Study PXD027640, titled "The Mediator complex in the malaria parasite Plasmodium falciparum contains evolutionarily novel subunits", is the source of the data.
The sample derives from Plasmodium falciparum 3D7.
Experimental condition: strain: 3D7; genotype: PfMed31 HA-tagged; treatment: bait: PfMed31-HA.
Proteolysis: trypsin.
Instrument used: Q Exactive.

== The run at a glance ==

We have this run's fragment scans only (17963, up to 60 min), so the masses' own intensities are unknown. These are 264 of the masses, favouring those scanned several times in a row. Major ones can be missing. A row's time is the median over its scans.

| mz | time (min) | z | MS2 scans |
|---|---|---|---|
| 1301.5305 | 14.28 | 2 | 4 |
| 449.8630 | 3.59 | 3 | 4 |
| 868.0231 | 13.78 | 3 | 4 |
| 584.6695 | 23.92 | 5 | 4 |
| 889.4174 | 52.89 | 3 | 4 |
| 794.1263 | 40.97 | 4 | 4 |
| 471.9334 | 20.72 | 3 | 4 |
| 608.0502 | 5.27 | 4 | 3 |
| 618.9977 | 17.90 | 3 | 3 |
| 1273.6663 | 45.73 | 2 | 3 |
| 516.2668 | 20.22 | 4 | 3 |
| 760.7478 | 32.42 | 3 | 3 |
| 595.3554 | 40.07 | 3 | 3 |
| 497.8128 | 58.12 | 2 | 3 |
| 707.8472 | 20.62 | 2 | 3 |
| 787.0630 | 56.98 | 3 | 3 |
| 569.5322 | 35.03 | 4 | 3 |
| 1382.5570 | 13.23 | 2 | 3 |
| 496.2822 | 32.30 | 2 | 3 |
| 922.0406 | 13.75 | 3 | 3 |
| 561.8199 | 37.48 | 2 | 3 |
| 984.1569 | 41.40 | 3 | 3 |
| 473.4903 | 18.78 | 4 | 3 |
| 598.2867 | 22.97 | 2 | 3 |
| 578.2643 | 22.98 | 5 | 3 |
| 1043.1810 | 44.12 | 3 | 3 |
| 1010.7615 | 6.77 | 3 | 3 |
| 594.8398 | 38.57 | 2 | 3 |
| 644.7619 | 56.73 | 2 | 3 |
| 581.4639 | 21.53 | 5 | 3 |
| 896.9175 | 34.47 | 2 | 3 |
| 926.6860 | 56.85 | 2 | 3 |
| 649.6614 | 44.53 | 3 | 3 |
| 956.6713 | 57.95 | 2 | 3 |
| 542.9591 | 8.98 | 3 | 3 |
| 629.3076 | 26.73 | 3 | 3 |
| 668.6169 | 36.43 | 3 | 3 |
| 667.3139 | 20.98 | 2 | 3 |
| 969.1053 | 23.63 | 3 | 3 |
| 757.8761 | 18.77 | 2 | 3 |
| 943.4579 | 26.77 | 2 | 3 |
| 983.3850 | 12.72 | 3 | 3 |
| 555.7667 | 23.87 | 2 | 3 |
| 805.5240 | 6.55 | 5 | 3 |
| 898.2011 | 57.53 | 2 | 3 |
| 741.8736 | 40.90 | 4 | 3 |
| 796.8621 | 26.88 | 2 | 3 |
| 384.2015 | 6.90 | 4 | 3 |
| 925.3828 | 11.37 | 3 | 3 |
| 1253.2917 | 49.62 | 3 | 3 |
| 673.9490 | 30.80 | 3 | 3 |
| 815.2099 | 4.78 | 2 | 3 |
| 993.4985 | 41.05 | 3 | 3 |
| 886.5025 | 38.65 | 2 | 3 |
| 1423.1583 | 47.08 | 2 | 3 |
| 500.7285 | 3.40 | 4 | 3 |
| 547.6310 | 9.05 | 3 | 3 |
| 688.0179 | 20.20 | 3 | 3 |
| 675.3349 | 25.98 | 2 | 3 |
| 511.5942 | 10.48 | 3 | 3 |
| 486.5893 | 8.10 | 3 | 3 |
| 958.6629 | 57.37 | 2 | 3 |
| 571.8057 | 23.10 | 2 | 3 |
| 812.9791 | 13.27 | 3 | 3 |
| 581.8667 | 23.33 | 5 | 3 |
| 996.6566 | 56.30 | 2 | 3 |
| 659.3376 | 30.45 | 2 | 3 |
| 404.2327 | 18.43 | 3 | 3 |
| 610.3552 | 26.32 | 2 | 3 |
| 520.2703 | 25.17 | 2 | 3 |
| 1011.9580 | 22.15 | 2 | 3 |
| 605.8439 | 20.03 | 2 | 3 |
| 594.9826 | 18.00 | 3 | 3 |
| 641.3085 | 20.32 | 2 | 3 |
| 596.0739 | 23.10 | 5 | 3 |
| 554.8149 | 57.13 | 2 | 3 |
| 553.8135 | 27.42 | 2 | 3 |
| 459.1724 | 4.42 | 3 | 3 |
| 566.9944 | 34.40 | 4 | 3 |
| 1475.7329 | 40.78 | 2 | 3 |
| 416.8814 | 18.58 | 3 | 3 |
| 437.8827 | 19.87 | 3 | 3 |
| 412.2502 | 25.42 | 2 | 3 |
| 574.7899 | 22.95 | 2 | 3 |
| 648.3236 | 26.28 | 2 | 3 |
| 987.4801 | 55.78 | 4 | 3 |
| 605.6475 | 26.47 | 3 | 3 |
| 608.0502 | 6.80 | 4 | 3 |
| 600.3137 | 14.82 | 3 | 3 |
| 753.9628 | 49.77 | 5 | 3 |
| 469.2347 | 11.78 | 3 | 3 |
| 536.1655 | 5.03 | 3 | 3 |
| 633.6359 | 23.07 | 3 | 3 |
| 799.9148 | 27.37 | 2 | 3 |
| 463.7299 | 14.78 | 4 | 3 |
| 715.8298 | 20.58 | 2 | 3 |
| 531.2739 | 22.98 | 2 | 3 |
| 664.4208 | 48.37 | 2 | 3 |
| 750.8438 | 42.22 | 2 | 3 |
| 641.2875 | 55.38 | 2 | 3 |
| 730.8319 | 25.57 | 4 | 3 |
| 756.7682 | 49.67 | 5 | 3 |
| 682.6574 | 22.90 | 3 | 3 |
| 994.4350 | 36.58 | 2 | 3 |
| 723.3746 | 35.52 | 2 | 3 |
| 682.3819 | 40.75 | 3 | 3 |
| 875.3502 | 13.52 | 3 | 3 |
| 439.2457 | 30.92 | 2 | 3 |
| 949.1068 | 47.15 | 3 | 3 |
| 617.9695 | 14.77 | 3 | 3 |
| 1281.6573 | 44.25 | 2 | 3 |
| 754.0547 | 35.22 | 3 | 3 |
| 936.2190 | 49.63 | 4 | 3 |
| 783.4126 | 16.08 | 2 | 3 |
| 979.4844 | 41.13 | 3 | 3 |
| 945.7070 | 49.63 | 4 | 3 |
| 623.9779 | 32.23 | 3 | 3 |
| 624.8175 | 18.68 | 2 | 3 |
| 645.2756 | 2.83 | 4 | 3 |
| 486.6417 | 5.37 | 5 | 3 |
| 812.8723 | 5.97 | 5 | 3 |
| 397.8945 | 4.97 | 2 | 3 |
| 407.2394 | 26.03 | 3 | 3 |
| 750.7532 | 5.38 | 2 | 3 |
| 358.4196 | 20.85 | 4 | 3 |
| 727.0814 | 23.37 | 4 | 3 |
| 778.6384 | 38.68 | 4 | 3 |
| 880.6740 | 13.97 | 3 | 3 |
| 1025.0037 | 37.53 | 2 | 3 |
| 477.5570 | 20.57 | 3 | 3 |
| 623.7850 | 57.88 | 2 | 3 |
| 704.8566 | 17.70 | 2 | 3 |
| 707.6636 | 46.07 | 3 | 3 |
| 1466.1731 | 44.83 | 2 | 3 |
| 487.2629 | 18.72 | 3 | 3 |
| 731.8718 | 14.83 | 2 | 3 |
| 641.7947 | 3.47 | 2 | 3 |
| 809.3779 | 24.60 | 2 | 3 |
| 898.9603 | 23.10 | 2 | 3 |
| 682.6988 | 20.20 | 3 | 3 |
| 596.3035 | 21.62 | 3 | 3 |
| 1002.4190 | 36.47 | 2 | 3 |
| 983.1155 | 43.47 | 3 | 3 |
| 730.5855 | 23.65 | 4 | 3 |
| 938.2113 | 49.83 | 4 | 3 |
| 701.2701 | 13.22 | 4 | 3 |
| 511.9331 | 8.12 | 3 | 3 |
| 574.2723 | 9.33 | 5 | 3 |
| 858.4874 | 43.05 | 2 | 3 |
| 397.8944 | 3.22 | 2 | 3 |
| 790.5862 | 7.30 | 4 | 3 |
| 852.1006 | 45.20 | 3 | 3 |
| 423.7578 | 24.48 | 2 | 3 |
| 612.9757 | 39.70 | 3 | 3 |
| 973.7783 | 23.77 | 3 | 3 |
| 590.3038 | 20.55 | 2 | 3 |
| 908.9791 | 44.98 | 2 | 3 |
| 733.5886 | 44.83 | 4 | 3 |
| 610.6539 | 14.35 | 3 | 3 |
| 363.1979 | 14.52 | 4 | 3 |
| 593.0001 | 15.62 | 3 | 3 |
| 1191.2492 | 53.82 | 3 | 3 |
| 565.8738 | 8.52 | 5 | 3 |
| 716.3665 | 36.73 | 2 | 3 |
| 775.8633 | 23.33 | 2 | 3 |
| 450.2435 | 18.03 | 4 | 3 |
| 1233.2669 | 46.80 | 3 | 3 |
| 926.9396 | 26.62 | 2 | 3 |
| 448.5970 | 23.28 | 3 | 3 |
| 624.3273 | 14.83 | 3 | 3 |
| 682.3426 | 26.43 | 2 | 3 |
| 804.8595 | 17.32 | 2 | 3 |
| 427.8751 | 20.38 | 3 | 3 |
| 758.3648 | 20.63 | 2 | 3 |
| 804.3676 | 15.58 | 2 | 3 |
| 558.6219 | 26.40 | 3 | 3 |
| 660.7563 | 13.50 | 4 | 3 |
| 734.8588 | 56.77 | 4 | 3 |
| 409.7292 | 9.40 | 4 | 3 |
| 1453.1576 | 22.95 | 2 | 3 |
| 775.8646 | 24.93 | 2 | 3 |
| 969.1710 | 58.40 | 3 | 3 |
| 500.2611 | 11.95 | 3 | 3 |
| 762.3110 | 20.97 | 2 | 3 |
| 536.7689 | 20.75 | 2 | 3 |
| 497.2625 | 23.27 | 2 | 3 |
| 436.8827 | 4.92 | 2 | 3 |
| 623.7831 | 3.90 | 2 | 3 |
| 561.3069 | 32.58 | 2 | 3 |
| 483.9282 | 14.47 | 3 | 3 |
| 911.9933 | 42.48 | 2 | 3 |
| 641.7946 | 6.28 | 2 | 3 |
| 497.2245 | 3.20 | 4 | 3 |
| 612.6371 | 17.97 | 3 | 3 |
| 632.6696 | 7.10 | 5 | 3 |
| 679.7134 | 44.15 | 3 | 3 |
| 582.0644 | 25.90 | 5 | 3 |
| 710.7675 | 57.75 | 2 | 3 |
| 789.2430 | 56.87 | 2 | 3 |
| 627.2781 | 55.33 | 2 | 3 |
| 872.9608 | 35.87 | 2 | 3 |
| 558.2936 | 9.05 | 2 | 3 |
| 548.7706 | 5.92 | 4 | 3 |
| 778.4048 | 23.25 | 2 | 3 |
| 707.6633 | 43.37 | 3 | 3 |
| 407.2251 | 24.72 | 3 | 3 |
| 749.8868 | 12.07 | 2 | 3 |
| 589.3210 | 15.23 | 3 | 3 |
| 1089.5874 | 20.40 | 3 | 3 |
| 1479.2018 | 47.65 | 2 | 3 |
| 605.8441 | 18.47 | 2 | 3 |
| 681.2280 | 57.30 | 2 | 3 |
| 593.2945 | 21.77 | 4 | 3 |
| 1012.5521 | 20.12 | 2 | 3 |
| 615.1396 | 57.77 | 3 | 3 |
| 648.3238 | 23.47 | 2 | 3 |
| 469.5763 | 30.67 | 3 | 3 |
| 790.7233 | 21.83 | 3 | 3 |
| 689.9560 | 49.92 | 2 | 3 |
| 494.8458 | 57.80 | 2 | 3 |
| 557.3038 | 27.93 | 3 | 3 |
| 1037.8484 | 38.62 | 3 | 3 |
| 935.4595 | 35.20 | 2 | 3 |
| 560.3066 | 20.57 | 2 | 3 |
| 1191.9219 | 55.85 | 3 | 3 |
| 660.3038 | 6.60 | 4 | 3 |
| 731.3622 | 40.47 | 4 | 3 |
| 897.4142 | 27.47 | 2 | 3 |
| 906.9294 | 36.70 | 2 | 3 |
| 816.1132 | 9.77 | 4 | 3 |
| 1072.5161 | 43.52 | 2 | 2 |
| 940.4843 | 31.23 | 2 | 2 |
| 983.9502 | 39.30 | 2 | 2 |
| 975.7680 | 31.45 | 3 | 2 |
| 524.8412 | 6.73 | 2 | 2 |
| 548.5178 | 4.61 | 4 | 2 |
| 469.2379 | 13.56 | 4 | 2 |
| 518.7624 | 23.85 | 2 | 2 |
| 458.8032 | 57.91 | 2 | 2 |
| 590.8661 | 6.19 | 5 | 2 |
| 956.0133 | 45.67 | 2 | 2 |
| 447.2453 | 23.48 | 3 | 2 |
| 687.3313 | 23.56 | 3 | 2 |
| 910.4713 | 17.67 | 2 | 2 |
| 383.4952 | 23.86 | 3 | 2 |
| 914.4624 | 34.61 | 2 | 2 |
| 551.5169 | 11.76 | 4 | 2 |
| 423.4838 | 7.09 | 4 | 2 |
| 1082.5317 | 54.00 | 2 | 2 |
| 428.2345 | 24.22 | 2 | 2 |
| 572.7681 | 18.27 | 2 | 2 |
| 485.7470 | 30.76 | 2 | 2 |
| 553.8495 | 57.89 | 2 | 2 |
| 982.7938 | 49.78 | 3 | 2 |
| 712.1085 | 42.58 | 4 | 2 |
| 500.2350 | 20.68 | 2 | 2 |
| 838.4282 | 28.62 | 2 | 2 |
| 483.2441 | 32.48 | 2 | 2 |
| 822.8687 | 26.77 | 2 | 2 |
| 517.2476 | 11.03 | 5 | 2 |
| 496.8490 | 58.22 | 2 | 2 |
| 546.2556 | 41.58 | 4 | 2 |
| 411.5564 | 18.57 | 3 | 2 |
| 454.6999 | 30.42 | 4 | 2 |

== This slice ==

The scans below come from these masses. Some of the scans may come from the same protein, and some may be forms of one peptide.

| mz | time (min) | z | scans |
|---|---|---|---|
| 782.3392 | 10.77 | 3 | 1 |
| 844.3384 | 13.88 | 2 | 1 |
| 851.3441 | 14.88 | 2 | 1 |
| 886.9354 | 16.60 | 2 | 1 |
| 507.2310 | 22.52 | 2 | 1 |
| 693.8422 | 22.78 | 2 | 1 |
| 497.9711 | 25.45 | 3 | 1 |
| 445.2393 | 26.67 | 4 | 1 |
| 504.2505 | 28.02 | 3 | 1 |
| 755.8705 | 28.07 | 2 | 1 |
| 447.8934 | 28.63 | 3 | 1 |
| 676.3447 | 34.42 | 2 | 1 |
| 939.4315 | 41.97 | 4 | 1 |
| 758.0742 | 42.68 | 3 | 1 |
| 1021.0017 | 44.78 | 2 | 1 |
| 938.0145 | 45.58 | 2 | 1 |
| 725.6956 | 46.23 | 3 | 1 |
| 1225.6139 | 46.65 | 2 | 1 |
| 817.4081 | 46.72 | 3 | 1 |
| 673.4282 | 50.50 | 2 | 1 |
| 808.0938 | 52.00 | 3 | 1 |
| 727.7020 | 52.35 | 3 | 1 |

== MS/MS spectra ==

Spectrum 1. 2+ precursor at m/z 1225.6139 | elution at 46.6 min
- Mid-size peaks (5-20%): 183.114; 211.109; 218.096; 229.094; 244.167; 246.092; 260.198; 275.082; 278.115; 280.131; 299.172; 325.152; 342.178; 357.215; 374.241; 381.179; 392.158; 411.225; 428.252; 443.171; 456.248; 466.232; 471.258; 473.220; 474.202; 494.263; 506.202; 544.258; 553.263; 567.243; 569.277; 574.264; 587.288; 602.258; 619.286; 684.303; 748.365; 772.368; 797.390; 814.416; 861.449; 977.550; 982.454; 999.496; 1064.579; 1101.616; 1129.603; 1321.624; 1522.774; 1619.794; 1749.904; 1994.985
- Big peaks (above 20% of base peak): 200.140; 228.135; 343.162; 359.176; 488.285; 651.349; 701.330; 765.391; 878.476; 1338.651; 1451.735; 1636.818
Peak annotations:
343.162: b3
228.135: b2
765.391: y6
200.140: a2
1338.651: y11
878.476: y7
488.285: y4
1636.818: y14
651.349: y5
701.330: b6
359.176: int. INM
1451.735: y12
1522.774: y13
456.248: b4
684.303: b6-NH3
474.202: int. DINM
374.241: y3
1064.579: y9
246.092: int. NM
471.258: y4-NH3
1749.904: y15
748.365: y6-NH3
211.109: b2-NH3
999.496: b9
229.094: int. NN
553.263: b5-NH3
278.115: int. NY
392.158: int. NYN
1321.624: y11-NH3
299.172: int. LNA
260.198: y2
325.152: b3-H2O
342.178: int. NNI
473.220: int. NMLN
1619.794: y14-NH3
977.550: y8
797.390: b7-NH3
1994.985: y17
814.416: b7
506.202: int. NYNN
275.082: int. NC[Carbamidomethyl]
218.096: int. NM-CO
861.449: y7-NH3
428.252: a4
357.215: y3-NH3
Proposed sequence: NIDINMLNALNC[Carbamidomethyl]SVINYNNIK
How sure: 99%
Protein: Mediator of RNA polymerase II transcription subunit 14 (cg2, O15801)

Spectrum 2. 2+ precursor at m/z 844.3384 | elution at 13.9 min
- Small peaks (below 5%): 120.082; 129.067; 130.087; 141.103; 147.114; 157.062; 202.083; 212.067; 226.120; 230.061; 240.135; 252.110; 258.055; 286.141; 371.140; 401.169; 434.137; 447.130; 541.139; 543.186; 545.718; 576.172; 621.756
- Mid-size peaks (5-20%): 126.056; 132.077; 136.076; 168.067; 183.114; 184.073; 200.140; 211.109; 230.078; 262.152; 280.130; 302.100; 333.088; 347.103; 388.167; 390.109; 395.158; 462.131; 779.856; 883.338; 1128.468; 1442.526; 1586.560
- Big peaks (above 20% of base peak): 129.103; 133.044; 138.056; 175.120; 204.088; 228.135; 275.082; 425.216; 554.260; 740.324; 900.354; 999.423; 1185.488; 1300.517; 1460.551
Peak annotations:
900.354: y7
1185.488: y10
999.423: y8
740.324: y6
1300.517: y11
228.135: b2
1460.551: y12
554.260: y4
425.216: y3
175.120: y1
275.082: int. NC[Carbamidomethyl]
133.044: imm. C(cam)
262.152: y2
462.131: int. C[Carbamidomethyl]DGE
333.088: int. C[Carbamidomethyl]DG
1128.468: y9
390.109: int. NC[Carbamidomethyl]D
211.109: b2-NH3
200.140: a2
136.076: imm. Y
388.167: b3
347.103: int. C[Carbamidomethyl]GE
1442.526: y12-H2O
302.100: int. DGE
543.186: b5-NH3
401.169: int. DGEV
447.130: int. NC[Carbamidomethyl]DG
371.140: b3-NH3
286.141: int. GEV
Proposed sequence: INC[Carbamidomethyl]DGEVC[Carbamidomethyl]GEEYSR
How sure: 99%
Protein: Mediator of RNA polymerase II transcription subunit 14 (cg2, O15801)

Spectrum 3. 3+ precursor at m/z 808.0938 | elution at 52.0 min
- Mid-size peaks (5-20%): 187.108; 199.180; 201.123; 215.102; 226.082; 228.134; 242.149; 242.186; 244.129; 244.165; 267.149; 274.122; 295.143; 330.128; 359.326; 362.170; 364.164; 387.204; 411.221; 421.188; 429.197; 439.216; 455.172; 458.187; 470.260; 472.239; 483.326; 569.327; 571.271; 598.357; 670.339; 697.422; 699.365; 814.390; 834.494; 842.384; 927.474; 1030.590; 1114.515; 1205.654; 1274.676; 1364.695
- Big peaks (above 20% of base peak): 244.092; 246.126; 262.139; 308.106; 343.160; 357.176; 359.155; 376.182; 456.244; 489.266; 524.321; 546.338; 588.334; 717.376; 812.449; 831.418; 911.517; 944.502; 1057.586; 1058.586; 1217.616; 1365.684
Peak annotations:
376.182: y3
944.502: y8
831.418: y7
489.266: y4
1058.586: b9
911.517: b8
343.160: int. QDV
588.334: y5
357.176: int. LQD
812.449: b7
262.139: y2
244.092: int. QD
246.126: int. C[Carbamidomethyl]I-CO
456.244: int. LQDV
717.376: y6
1057.586: y9
359.155: y3-NH3
1217.616: y10
1365.684: b11
308.106: int. FC[Carbamidomethyl]
1205.654: b10
228.134: int. LN
697.422: b6
187.108: int. DV-CO
274.122: int. C[Carbamidomethyl]I
242.186: b2
215.102: int. DV
814.390: y7-NH3
927.474: y8-NH3
267.149: int. FF-CO
699.365: y6-H2O
330.128: int. DVD
598.357: b5
362.170: int. DVF
455.172: int. FFC[Carbamidomethyl]
472.239: y4-NH3
470.260: int. ILNE
421.188: int. FC[Carbamidomethyl]I
483.326: b4
429.197: int. DVDV
1030.590: a9
458.187: int. QDVD
1364.695: y11
242.149: int. LQ
295.143: int. FF
387.204: int. C[Carbamidomethyl]IL
244.129: y2-H2O
Proposed sequence: LKLQDVDVFFC[Carbamidomethyl]ILNEVINDK
How sure: 99%
Protein: Mediator of RNA polymerase II transcription subunit 14 (cg2, O15801)

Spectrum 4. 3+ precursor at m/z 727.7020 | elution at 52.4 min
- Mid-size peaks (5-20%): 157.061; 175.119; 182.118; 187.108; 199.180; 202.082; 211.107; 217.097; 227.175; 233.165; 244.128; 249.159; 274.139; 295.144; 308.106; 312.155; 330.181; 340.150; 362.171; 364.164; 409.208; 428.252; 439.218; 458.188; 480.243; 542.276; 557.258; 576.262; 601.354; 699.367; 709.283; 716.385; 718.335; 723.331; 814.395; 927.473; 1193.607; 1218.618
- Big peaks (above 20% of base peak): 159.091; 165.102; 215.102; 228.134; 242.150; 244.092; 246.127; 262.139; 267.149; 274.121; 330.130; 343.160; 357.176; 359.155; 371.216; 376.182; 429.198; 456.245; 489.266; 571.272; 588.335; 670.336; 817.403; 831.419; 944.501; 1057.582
Relative to scan 3, this peptide measures about 241.18 Da lighter. The peaks in common include scan 3's y2, y3, y4, y5, y7, y8 and y9. Shifted by that mass: that scan's b4 to 242.150 (b2 here), b5 to 357.176 (b3 here), b6 to 456.245 (b4 here), b7 to 571.272 (b5 here), b8 to 670.336 (b6 here).
Peak annotations:
376.182: y3
489.266: y4
831.419: y7
357.176: b3
944.501: y8
343.160: int. QDV
244.092: int. QD
588.335: y5
456.245: b4
670.336: b6
262.139: y2
330.130: int. DVD
571.272: b5
817.403: b7
359.155: y3-NH3
242.150: b2
274.121: int. C[Carbamidomethyl]I
246.127: int. C[Carbamidomethyl]I-CO
429.198: int. DVDV
228.134: int. LN
267.149: int. FF-CO
215.102: int. DV
1057.582: y9
308.106: int. FC[Carbamidomethyl]
187.108: int. DV-CO
340.150: b3-NH3
362.171: int. DVF
227.175: int. IL
199.180: int. IL-CO
458.188: int. QDVD
295.144: int. FF
927.473: y8-NH3
814.395: y7-NH3
699.367: y6-H2O
244.128: y2-H2O
428.252: a4
439.218: b4-NH3
Proposed sequence: LQDVDVFFC[Carbamidomethyl]ILNEVINDK
How sure: 99%
Protein: Mediator of RNA polymerase II transcription subunit 14 (cg2, O15801)

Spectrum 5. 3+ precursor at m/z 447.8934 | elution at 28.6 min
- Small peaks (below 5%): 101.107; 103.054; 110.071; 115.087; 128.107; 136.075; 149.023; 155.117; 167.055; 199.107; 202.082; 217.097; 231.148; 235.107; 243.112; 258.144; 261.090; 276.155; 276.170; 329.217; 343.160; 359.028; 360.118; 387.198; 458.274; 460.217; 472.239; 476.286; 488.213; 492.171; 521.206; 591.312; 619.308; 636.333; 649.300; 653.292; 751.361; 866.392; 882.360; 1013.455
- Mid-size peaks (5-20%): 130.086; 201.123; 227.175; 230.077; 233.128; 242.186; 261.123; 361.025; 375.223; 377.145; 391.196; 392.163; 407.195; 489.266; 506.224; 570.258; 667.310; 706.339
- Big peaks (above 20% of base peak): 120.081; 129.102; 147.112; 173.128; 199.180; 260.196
Peak annotations:
120.081: imm. F
129.102: y1-H2O
173.128: a2
147.112: y1
260.196: y2
130.086: y1-NH3
201.123: b2
230.077: int. ND
489.266: y4
506.224: int. KFDD
706.339: b6
375.223: y3
377.145: int. DFN
242.186: y2-H2O
391.196: int. KFD
636.333: y5
476.286: b4
591.312: b5
1013.455: y8
472.239: y4-NH3
343.160: int. NDI
101.107: imm. K
458.274: b4-H2O
492.171: int. DDFN
866.392: y7
202.082: int. ND-CO
329.217: b3
751.361: y6
276.170: int. KF
619.308: y5-NH3
Proposed sequence: SLKFDDFNDIK
How sure: 99%
Protein: Mediator of RNA polymerase II transcription subunit 14 (cg2, O15801)

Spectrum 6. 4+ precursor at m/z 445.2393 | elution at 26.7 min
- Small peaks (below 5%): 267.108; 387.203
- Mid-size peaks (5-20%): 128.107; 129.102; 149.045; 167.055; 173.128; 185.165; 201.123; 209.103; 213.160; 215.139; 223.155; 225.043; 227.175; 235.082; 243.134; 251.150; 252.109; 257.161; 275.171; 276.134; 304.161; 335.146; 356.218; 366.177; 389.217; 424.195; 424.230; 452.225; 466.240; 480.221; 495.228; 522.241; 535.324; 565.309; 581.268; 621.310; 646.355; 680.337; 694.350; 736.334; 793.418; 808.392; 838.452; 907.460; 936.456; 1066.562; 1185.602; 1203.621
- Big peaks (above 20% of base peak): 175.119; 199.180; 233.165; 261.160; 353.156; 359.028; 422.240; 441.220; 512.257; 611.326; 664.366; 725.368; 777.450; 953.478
Peak annotations:
512.257: y4
233.165: a2
441.220: y3
175.119: y1
953.478: y8
611.326: y5
725.368: y6
353.156: int. TNH
261.160: b2
304.161: y2
1066.562: y9
185.165: int. LV-CO
838.452: y7
252.109: int. NH
201.123: int. VT
223.155: int. HI-CO
452.225: int. VTNH
209.103: int. AH
173.128: int. VT-CO
1203.621: y10
251.150: int. HI
366.177: int. HID
466.240: int. TNHI
936.456: y8-NH3
424.195: y3-NH3
480.221: int. NHID
1185.602: y10-H2O
335.146: int. TNH-H2O
495.228: y4-NH3
213.160: int. LV
267.108: int. HE
Proposed sequence: FLVTNHIDLNVAHER
How sure: 99%
Protein: Mediator of RNA polymerase II transcription subunit 14 (cg2, O15801)
Looks chimeric with: IIEIFQK, 2+, precursor 445.77. Ions: b2 227.175, y2 275.171, b3 356.218, y3 422.240, y4 535.324, y5 664.366, y6 777.450

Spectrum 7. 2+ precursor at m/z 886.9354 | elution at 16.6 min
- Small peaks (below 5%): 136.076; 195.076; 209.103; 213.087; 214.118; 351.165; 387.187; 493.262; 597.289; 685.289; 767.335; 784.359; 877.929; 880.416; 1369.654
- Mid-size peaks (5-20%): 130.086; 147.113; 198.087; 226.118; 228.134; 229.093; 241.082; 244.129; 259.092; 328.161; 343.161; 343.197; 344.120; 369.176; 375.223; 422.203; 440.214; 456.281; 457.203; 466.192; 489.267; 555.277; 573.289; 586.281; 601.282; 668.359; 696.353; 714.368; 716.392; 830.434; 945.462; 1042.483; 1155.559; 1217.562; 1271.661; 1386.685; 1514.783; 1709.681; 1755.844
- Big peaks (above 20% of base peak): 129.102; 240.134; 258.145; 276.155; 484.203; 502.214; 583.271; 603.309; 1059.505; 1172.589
Peak annotations:
129.102: y1-H2O
484.203: b4-H2O
1059.505: y9
1172.589: y10
603.309: y5
258.145: y2-H2O
502.214: b4
276.155: y2
583.271: b5-H2O
147.113: y1
830.434: y7
601.282: b5
1386.685: y12
489.267: y4
945.462: y8
130.086: y1-NH3
244.129: int. KD
457.203: int. INDN
1271.661: y11
375.223: y3
1514.783: y13
229.093: int. NN
343.197: int. KDV
344.120: int. NDN
1155.559: y10-NH3
328.161: int. NNV
369.176: b3-H2O
696.353: b6-H2O
343.161: int. IND
586.281: y5-NH3
573.289: a5
241.082: b2-H2O
456.281: int. KDVI
1042.483: y9-NH3
714.368: b6
716.392: y6
228.134: int. IN
259.092: b2
877.929: prec-H2O^2
1369.654: y12-NH3
387.187: b3
214.118: int. NV
Proposed sequence: EEKDVINDNINNVEK
How sure: 99%
Protein: Mediator of RNA polymerase II transcription subunit 14 (cg2, O15801)

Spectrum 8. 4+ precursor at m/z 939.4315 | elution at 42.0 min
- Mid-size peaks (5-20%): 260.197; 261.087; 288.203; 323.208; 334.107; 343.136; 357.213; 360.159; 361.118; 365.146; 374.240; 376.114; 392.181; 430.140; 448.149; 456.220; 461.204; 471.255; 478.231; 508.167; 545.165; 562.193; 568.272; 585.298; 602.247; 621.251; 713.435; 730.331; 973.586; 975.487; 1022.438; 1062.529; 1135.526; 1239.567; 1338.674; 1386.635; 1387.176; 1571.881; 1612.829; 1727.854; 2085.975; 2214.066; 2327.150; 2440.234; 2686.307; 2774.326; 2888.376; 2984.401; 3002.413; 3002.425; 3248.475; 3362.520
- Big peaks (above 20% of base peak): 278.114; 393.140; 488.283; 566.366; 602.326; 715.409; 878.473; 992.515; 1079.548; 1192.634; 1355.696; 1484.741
Peak annotations:
1079.548: y9
602.326: y5
715.409: y6
393.140: int. DYN
992.515: y8
1192.634: y10
1355.696: y11
878.473: y7
278.114: int. YN
488.283: y4
1484.741: y12
508.167: int. DYND
2085.975: y17
585.298: y5-NH3
2214.066: y18
1727.854: y14
361.118: int. NDM
374.240: y3
2327.150: y19
365.146: int. SNY
456.220: int. INNN
1062.529: y9-NH3
343.136: int. NNN
260.197: y2
392.181: b3
334.107: int. SMD
621.251: b5
448.149: int. NSMD
975.487: y8-NH3
471.255: y4-NH3
1387.176: y23^2
1612.829: y13
357.213: y3-NH3
2440.234: y20
478.231: int. YLSN
360.159: int. MDI
2686.307: y22
1338.674: y11-NH3
2984.401: y25-NH3
Proposed sequence: IDYNDMNNSMDIIKNEDDKEYLSNYINNNIK picked at isotope +2
How sure: 75%
Could also be: IDYNDMNN[Deamidated]SMDIIKNEDDKEYLSNYINNNIK picked at isotope +1 [15%]; IDYNDMN[Deamidated]NSMDIIKNEDDKEYLSNYINNNIK picked at isotope +1 [10%]
Protein: Mediator of RNA polymerase II transcription subunit 14 (cg2, O15801)

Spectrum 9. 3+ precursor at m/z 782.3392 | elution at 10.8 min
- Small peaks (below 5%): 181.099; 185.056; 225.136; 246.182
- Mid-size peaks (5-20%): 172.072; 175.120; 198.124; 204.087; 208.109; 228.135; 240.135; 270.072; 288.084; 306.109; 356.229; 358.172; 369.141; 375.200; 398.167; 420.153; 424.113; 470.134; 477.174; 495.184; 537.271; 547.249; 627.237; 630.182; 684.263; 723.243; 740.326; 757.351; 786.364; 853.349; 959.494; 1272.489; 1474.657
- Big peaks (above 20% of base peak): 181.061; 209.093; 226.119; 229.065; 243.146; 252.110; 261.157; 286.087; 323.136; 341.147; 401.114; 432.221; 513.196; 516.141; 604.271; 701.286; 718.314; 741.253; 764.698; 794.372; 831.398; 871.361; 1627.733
Peak annotations:
718.314: y7
229.065: b2
831.398: y8
604.271: y6
871.361: b8
432.221: y4
243.146: y2-H2O
261.157: y2
516.141: b5
286.087: b3
401.114: b4
794.372: y15^2
741.253: b7-NH3
701.286: y7-NH3
630.182: b6
1474.657: y14
288.084: int. GDD
537.271: y10^2
356.229: int. NKI
853.349: b8-H2O
358.172: y3-NH3
959.494: y9
1272.489: b12
228.135: int. IN
547.249: y5
375.200: y3
270.072: int. N[Ammonia-loss]GD
172.072: int. NG
Proposed sequence: MN[Ammonia-loss]GDDNKINGDDNKINGDGNNK
How sure: 65%
Could also be: something unlisted [35%]
Protein: Mediator of RNA polymerase II transcription subunit 14 (cg2, O15801), if the peptide is right

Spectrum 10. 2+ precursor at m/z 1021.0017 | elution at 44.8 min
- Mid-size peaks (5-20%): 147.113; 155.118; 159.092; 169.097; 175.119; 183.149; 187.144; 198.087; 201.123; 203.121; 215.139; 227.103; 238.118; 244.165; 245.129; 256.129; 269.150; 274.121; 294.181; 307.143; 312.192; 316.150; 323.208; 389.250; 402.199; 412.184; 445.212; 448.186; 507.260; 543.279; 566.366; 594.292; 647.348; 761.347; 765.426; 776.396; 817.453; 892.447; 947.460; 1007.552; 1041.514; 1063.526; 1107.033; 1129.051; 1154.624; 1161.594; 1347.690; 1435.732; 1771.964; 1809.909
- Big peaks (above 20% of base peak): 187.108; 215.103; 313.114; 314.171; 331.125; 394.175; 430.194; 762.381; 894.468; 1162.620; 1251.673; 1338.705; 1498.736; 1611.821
Peak annotations:
1251.673: y10
331.125: b3
1498.736: y12
1338.705: y11
1611.821: y13
430.194: b4
894.468: y7
313.114: b3-H2O
765.426: y6
175.119: y1
1007.552: y8
198.087: b2-H2O
402.199: a4
543.279: b5
1154.624: y9
316.150: int. TDV
412.184: b4-H2O
647.348: y5-NH3
389.250: y3
Proposed sequence: NTDVLC[Carbamidomethyl]SPFIETQFTLR
How sure: 99%
Protein: Mediator of RNA polymerase II transcription subunit 14 (cg2, O15801)

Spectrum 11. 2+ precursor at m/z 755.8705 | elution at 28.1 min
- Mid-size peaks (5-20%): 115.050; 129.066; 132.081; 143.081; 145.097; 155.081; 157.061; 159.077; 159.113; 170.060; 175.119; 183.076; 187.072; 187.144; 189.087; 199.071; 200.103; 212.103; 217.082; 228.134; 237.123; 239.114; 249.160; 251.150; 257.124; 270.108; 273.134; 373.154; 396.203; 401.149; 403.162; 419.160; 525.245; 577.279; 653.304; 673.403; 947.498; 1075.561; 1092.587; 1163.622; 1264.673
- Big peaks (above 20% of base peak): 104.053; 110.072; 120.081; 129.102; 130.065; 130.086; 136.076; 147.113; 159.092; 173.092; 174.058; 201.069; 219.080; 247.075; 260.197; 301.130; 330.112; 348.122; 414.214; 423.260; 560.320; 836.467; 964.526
Peak annotations:
110.072: imm. H
129.102: y1-H2O
247.075: b2
136.076: imm. Y
147.113: y1
560.320: y4
104.053: imm. M
130.086: y1-NH3
348.122: b3
301.130: int. HY
330.112: b3-H2O
414.214: int. YIH
423.260: y3
219.080: a2
260.197: y2
173.092: int. TA
836.467: y6
964.526: y7
673.403: y5
217.082: int. DT
145.097: int. TA-CO
401.149: b4-H2O
1075.561: y8-NH3
273.134: int. HY-CO
1092.587: y8
947.498: y7-NH3
199.071: int. DT-H2O
1163.622: y9
200.103: int. AQ
251.150: int. IH
155.081: int. TA-H2O
189.087: int. DT-CO
1264.673: y10
257.124: int. QQ
419.160: b4
577.279: int. YIHY
Proposed sequence: MDTAQQYIHYLK
How sure: 99%
Protein: Mediator of RNA polymerase II transcription subunit 14 (cg2, O15801)

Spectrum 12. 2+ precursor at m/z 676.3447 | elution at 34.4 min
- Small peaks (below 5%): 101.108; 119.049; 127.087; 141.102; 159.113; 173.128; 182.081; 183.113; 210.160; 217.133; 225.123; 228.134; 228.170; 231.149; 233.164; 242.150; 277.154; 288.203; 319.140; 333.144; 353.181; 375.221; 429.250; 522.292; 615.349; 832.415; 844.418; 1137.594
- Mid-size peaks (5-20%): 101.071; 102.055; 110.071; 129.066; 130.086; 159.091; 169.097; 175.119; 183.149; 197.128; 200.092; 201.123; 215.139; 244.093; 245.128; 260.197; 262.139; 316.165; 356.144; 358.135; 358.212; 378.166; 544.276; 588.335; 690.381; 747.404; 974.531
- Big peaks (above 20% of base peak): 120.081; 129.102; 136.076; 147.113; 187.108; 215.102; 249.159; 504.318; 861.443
Peak annotations:
136.076: imm. Y
129.102: y1-H2O
187.108: a2
120.081: imm. F
504.318: y4
147.113: y1
215.102: b2
249.159: int. YI-CO
861.443: y7
130.086: y1-NH3
245.128: int. PF
974.531: y8
378.166: b3
260.197: y2
102.055: imm. E
358.212: int. PFI
244.093: int. NE
358.135: int. NNE
747.404: y6
101.108: imm. K
844.418: y7-NH3
217.133: int. PF-CO
1137.594: y9
277.154: int. YI
615.349: y5-H2O
228.134: int. IN
Proposed sequence: DVYINNEPFIK
How sure: 99%
Protein: Mediator of RNA polymerase II transcription subunit 14 (cg2, O15801)

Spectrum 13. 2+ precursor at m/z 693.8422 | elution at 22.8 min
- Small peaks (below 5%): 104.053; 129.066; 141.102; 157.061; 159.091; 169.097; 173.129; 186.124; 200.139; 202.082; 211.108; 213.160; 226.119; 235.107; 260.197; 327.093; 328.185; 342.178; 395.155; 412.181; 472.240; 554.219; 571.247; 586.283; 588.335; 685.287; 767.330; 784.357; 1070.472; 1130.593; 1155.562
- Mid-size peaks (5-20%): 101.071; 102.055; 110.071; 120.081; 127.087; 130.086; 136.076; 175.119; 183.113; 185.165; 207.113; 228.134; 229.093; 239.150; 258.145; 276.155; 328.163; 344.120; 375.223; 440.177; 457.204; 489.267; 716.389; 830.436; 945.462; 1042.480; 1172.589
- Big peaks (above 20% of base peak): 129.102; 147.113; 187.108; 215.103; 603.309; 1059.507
Compared with scan 7, this peptide measures about 386.19 Da lighter. The peaks in common include that scan's y3, y4, y5, y6, y7, y8, y9 and y10. Shifted by that mass: scan 7's b5 to 215.103 (b2 here), b6 to 328.185 (b3 here).
Peak annotations:
187.108: a2
215.103: b2
129.102: y1-H2O
1059.507: y9
603.309: y5
147.113: y1
228.134: int. IN
945.462: y8
130.086: y1-NH3
258.145: y2-H2O
830.436: y7
276.155: y2
489.267: y4
457.204: int. INDN
229.093: int. NN
1042.480: y9-NH3
716.389: y6
344.120: int. NDN
375.223: y3
1172.589: y10
102.055: imm. E
185.165: int. VI-CO
328.163: int. NNV
200.139: int. IN-CO
586.283: y5-NH3
342.178: int. NIN
328.185: b3
213.160: int. VI
472.240: y4-NH3
1155.562: y10-NH3
Proposed sequence: DVINDNINNVEK
How sure: 90%
Protein: Mediator of RNA polymerase II transcription subunit 14 (cg2, O15801)

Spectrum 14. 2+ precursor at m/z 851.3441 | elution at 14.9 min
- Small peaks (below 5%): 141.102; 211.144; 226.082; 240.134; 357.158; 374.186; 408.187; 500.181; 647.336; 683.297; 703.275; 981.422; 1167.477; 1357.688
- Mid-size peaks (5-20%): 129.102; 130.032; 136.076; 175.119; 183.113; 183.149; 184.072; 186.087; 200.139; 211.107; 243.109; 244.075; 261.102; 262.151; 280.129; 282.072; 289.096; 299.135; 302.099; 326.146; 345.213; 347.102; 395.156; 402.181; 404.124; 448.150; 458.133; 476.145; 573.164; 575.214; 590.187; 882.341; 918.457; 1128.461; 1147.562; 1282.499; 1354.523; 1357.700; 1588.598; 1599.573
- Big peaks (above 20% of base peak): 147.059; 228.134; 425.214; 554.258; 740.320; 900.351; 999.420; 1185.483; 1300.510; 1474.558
Relative to scan 2, the neutral mass is about 14.01 Da heavier. Shared peaks include that scan's y3, y4, y6, y7, y8, y9, y10 and y11. Moved by the same mass: that scan's b3 to 402.181, y12 to 1474.558.
Peak annotations:
900.351: y7
1185.483: y10
999.420: y8
1300.510: y11
740.320: y6
1474.558: y12
425.214: y3
228.134: b2
554.258: y4
476.145: int. C[Propionamide]DGE
289.096: int. NC[Propionamide]
1128.461: y9
175.119: y1
347.102: int. C[Propionamide]DG
262.151: y2
211.107: b2-NH3
402.181: b3
261.102: int. NC[Propionamide]-CO
404.124: int. NC[Propionamide]D
136.076: imm. Y
200.139: a2
302.099: int. DGE
1282.499: y11-H2O
882.341: y7-H2O
1588.598: y13
500.181: b4-NH3
374.186: a3
408.187: y3-NH3
683.297: y5
1167.477: y10-H2O
703.275: b6
Proposed sequence: INC[Propionamide]DGEVC[Carbamidomethyl]GEEYSR
How sure: 90%
Protein: Mediator of RNA polymerase II transcription subunit 14 (cg2, O15801)

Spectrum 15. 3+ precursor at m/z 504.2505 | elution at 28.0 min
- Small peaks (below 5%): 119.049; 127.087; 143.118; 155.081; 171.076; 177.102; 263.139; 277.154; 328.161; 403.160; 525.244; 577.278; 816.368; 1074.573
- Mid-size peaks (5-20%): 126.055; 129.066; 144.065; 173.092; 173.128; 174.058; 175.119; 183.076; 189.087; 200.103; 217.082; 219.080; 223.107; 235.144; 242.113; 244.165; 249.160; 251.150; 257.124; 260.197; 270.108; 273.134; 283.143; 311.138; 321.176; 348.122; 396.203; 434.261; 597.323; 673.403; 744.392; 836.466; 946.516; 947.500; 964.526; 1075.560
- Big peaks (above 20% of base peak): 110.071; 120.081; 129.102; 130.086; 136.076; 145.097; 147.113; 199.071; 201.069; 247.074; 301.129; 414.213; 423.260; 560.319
Same neutral mass as scan 11, in a different charge state and at about the same time. Recurring here: that scan's b3, y1, y2, y3, y4, y5, y6 and y7.
Peak annotations:
136.076: imm. Y
129.102: y1-H2O
147.113: y1
110.071: imm. H
130.086: y1-NH3
560.319: y4
414.213: int. YIH
247.074: b2
423.260: y3
219.080: a2
836.466: y6
260.197: y2
673.403: y5
964.526: y7
947.500: y7-NH3
1075.560: y8-NH3
348.122: b3
577.278: int. YIHY
328.161: int. AQQ
Proposed sequence: MDTAQQYIHYLK
How sure: 99%
Protein: Mediator of RNA polymerase II transcription subunit 14 (cg2, O15801)
Looks chimeric with: VYFYLSSK, 2+, precursor 503.77. Ions: b2 263.139, y3 321.176, y4 434.261, y5 597.323, y6 744.392

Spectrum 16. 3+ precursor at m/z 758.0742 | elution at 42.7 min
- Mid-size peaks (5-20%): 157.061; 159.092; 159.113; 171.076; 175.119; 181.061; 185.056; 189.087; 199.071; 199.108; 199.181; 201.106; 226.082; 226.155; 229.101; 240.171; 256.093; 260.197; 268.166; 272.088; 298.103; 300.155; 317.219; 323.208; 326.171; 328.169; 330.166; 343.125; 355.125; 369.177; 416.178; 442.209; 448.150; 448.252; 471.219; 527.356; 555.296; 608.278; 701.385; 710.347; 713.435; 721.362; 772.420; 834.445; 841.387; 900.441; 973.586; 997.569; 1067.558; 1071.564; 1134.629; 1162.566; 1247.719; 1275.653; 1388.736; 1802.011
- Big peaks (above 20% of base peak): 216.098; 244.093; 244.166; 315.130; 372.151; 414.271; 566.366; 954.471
Peak annotations:
414.271: y4
244.093: b2
372.151: b4
216.098: a2
315.130: b3
1275.653: b12
226.082: b2-H2O
229.101: int. PM
1134.629: y10
1802.011: y16
268.166: int. IPG
355.125: b4-NH3
555.296: int. PMVNL
298.103: b3-NH3
442.209: int. PMVN
328.169: int. VPM
471.219: b5
1247.719: y11
260.197: y2
201.106: int. PM-CO
527.356: y5
317.219: y3
997.569: y9
159.113: y3^2
Proposed sequence: NEAGVPMVNLLHNENIIPGIK
How sure: 99%
Protein: Fructose-bisphosphate aldolase (FBPA, Q7KQL9)

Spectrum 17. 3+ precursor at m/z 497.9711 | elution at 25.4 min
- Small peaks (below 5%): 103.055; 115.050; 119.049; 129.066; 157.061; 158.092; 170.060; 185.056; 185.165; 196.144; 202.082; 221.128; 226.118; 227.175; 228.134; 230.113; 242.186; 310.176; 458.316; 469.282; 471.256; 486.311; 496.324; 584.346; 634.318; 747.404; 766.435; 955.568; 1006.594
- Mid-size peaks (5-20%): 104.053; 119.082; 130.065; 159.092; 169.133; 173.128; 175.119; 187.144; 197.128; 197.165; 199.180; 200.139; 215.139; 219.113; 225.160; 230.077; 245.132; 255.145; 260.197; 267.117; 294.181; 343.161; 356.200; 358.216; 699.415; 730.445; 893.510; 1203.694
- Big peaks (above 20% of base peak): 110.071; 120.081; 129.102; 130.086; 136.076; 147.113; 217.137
Peak annotations:
129.102: y1-H2O
136.076: imm. Y
147.113: y1
130.086: y1-NH3
104.053: imm. M
893.510: y7
260.197: y2
730.445: y6
358.216: int. LMI
225.160: b2-NH3
343.161: int. DNI
356.200: b3-NH3
187.144: y3^2
486.311: b4
1006.594: y8
469.282: b4-NH3
242.186: b2
471.256: int. KDNI
584.346: y5-H2O
458.316: a4
Proposed sequence: KLMILYKDNILK
How sure: 99%
Protein: Mediator of RNA polymerase II transcription subunit 14 (cg2, O15801)

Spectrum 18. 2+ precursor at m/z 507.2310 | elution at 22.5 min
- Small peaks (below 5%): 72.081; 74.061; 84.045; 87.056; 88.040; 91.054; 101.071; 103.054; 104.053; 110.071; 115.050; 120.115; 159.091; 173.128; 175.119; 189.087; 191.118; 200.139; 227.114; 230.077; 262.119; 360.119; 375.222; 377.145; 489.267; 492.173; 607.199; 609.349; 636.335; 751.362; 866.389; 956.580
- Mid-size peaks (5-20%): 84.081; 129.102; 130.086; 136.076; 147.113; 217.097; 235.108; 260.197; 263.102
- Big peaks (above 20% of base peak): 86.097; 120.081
Against scan 5, this peptide measures about 328.21 Da lighter. The peaks in common include that scan's y1, y2, y3, y4, y5, y6 and y7. Shifted by that mass: scan 5's b5 to 263.102 (b2 here).
Peak annotations:
120.081: imm. F
86.097: imm. L/I
129.102: y1-H2O
235.108: a2
84.081: imm. K-NH3
147.113: y1
260.197: y2
263.102: b2
130.086: y1-NH3
377.145: int. DFN
866.389: y7
751.362: y6
492.173: int. DDFN
87.056: imm. N
636.335: y5
230.077: int. ND
375.222: y3
88.040: imm. D
489.267: y4
262.119: int. FN
360.119: b3-H2O
Proposed sequence: FDDFNDIK
How sure: 99%
Protein: Mediator of RNA polymerase II transcription subunit 14 (cg2, O15801)

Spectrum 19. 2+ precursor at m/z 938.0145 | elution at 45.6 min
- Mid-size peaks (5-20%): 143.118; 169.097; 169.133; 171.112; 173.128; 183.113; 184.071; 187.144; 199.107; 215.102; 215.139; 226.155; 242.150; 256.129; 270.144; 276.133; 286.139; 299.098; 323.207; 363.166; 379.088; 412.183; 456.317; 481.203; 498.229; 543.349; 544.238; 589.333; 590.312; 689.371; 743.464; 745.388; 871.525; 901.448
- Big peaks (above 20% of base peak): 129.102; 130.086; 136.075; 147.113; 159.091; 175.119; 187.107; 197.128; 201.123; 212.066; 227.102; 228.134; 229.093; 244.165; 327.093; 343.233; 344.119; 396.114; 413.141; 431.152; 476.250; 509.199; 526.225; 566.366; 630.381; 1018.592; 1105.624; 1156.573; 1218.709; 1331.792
Peak annotations:
343.233: y3
413.141: b4-H2O
229.093: b2
1105.624: y10
1218.709: y11
1331.792: y12
431.152: b4
129.102: y1-H2O
344.119: b3
147.113: y1
212.066: b2-NH3
630.381: y6
526.225: b5-H2O
201.123: int. SI
327.093: b3-NH3
476.250: int. LSFQ
130.086: y1-NH3
197.128: int. PV
1018.592: y9
363.166: int. SFQ
169.133: int. PV-CO
456.317: y4
173.128: int. SI-CO
743.464: y7
543.349: y5
242.150: int. QI
276.133: int. FQ
871.525: y8
544.238: b5
183.113: int. SI-H2O
Proposed sequence: NNDSIILSFQISSLPVK
How sure: 99%
Protein: Mediator of RNA polymerase II transcription subunit 14 (cg2, O15801)

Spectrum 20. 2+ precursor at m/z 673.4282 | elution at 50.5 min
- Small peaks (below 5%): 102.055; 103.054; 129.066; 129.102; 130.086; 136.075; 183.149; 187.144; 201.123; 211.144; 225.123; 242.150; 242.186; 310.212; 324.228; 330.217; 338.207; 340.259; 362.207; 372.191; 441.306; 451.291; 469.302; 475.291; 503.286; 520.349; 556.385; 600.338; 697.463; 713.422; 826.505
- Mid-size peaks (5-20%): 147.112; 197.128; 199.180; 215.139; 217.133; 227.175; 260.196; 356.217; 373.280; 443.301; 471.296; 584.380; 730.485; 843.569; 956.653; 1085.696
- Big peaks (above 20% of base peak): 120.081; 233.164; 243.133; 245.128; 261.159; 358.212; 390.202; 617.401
Peak annotations:
233.164: a2
120.081: imm. F
617.401: y5
358.212: int. IPF
261.159: b2
245.128: int. PF
390.202: b3
243.133: int. IE
215.139: int. IE-CO
471.296: int. IIPF
356.217: int. IEI
730.485: y6
843.569: y7
217.133: int. PF-CO
260.196: y2
373.280: y3
199.180: int. II-CO
1085.696: y9
147.112: y1
227.175: int. II
956.653: y8
129.102: y1-H2O
338.207: int. IEI-H2O
503.286: b4
469.302: int. IEII
130.086: y1-NH3
102.055: imm. E
520.349: y4
211.144: int. IP
475.291: a4
225.123: int. IE-H2O
362.207: a3
242.186: y2-H2O
324.228: int. IIP
340.259: int. III
826.505: b7
183.149: int. IP-CO
372.191: b3-H2O
Proposed sequence: FIEIIIPFIIK
How sure: 99%
Protein: Mediator of RNA polymerase II transcription subunit 14 (cg2, O15801)

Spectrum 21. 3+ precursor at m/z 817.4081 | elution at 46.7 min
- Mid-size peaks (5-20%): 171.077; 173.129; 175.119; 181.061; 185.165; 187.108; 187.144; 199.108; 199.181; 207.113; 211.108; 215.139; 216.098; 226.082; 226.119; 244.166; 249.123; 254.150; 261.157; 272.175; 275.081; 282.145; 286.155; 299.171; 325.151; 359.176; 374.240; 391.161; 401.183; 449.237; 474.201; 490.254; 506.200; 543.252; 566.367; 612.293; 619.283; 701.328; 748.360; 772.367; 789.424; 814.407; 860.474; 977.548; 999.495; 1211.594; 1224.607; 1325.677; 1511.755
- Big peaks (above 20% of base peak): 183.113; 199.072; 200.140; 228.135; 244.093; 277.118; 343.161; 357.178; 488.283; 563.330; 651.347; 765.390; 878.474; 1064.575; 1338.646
Same neutral mass as scan 1, in a different charge state and at about the same time. The peaks in common include scan 1's y3, y4, y5, y6, y7, y8, y9 and y11.
Peak annotations:
200.140: a2
228.135: b2
343.161: b3
878.474: y7
765.390: y6
651.347: y5
488.283: y4
1338.646: y11
1064.575: y9
211.108: b2-NH3
299.171: int. LNA
701.328: b6
1224.607: y10
977.548: y8
999.495: b9
748.360: y6-NH3
359.176: int. INM
187.108: int. SV
474.201: int. DINM
374.240: y3
275.081: int. NC[Carbamidomethyl]
325.151: b3-H2O
814.407: b7
506.200: int. NYNN
Proposed sequence: NIDINMLNALNC[Carbamidomethyl]SVINYNNIK
How sure: 99%
Protein: Mediator of RNA polymerase II transcription subunit 14 (cg2, O15801)

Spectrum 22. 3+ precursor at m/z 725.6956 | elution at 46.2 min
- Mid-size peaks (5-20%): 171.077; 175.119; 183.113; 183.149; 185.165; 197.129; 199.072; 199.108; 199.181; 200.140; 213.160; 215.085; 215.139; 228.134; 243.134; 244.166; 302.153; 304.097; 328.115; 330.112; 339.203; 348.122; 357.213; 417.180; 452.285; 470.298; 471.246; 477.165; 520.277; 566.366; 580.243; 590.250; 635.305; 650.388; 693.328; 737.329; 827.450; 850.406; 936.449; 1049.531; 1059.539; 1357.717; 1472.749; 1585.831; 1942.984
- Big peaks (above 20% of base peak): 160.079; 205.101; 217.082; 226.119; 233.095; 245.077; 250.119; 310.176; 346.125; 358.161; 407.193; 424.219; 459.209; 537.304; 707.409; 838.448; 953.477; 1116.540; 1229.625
Peak annotations:
424.219: y3
1116.540: y9
245.077: int. DE
205.101: a2
707.409: y6
310.176: y2
838.448: y7
953.477: y8
346.125: int. TDE
537.304: y4
358.161: int. DEL
217.082: int. TD
233.095: b2
1229.625: y10
407.193: y3-NH3
459.209: int. TDEL
228.134: int. IN
1357.717: y11
1472.749: y12
348.122: b3
215.139: int. EL-CO
520.277: y4-NH3
243.134: int. EL
357.213: int. LDK
477.165: b4
330.112: b3-H2O
470.298: int. LLDK
304.097: int. DMG
417.180: int. DMGL
1585.831: y13
650.388: y5
215.085: b2-H2O
1059.539: b9
936.449: y8-NH3
471.246: int. DELL
590.250: b5
302.153: int. MGL
199.072: int. TD-H2O
1942.984: y16
200.140: int. IN-CO
328.115: int. TDE-H2O
Proposed sequence: MTDELLDKLYDMGLINYK
How sure: 99%
Protein: U3 small nucleolar ribonucleoprotein protein IMP3, putative (PF3D7_1461200, A0A144A2N8)

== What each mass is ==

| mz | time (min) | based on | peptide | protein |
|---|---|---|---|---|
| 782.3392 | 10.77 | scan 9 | MN[Ammonia-loss]GDDNKINGDDNKINGDGNNK (uncertain) | cg2, if the peptide is right |
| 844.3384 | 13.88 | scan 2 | INC[Carbamidomethyl]DGEVC[Carbamidomethyl]GEEYSR | cg2 |
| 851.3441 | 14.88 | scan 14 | INC[Propionamide]DGEVC[Carbamidomethyl]GEEYSR | cg2 |
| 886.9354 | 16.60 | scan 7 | EEKDVINDNINNVEK | cg2 |
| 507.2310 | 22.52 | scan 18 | FDDFNDIK | cg2 |
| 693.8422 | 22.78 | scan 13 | DVINDNINNVEK | cg2 |
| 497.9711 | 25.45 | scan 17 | KLMILYKDNILK | cg2 |
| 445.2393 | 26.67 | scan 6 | FLVTNHIDLNVAHER | cg2 |
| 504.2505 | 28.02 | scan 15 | MDTAQQYIHYLK | cg2 |
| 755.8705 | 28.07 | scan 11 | MDTAQQYIHYLK | cg2 |
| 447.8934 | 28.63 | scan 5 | SLKFDDFNDIK | cg2 |
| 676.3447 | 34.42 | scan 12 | DVYINNEPFIK | cg2 |
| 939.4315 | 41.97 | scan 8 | IDYNDMNNSMDIIKNEDDKEYLSNYINNNIK picked at isotope +2 (uncertain) | cg2 |
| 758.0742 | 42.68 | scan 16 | NEAGVPMVNLLHNENIIPGIK | FBPA |
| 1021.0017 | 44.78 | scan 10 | NTDVLC[Carbamidomethyl]SPFIETQFTLR | cg2 |
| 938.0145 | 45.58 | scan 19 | NNDSIILSFQISSLPVK | cg2 |
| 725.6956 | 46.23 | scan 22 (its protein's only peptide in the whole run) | MTDELLDKLYDMGLINYK | U3 small nucleolar ribonucleoprotein protein IMP3, putative (A0A144A2N8) (rests on one peptide) |
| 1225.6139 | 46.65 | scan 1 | NIDINMLNALNC[Carbamidomethyl]SVINYNNIK | cg2 |
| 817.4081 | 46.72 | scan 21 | NIDINMLNALNC[Carbamidomethyl]SVINYNNIK | cg2 |
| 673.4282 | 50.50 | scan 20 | FIEIIIPFIIK | cg2 |
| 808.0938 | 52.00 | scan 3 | LKLQDVDVFFC[Carbamidomethyl]ILNEVINDK | cg2 |
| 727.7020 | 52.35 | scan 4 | LQDVDVFFC[Carbamidomethyl]ILNEVINDK | cg2 |

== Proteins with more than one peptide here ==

- Scans 1, 2, 3, 4, 5, 6, 7, 8, 10, 11, 12, 13, 14, 15, 17, 18, 19, 20 and 21: 16 peptides of Mediator of RNA polymerase II transcription subunit 14 (cg2, O15801). These scans cover residues 2170-2180, 2201-2212, 2376-2401, 2424-2443, 2471-2502, 2524-2534, 2557-2587, 2609-2629, 2658-2674 and 2678-2703 of its 2742 residues. Scan 9 may belong here too.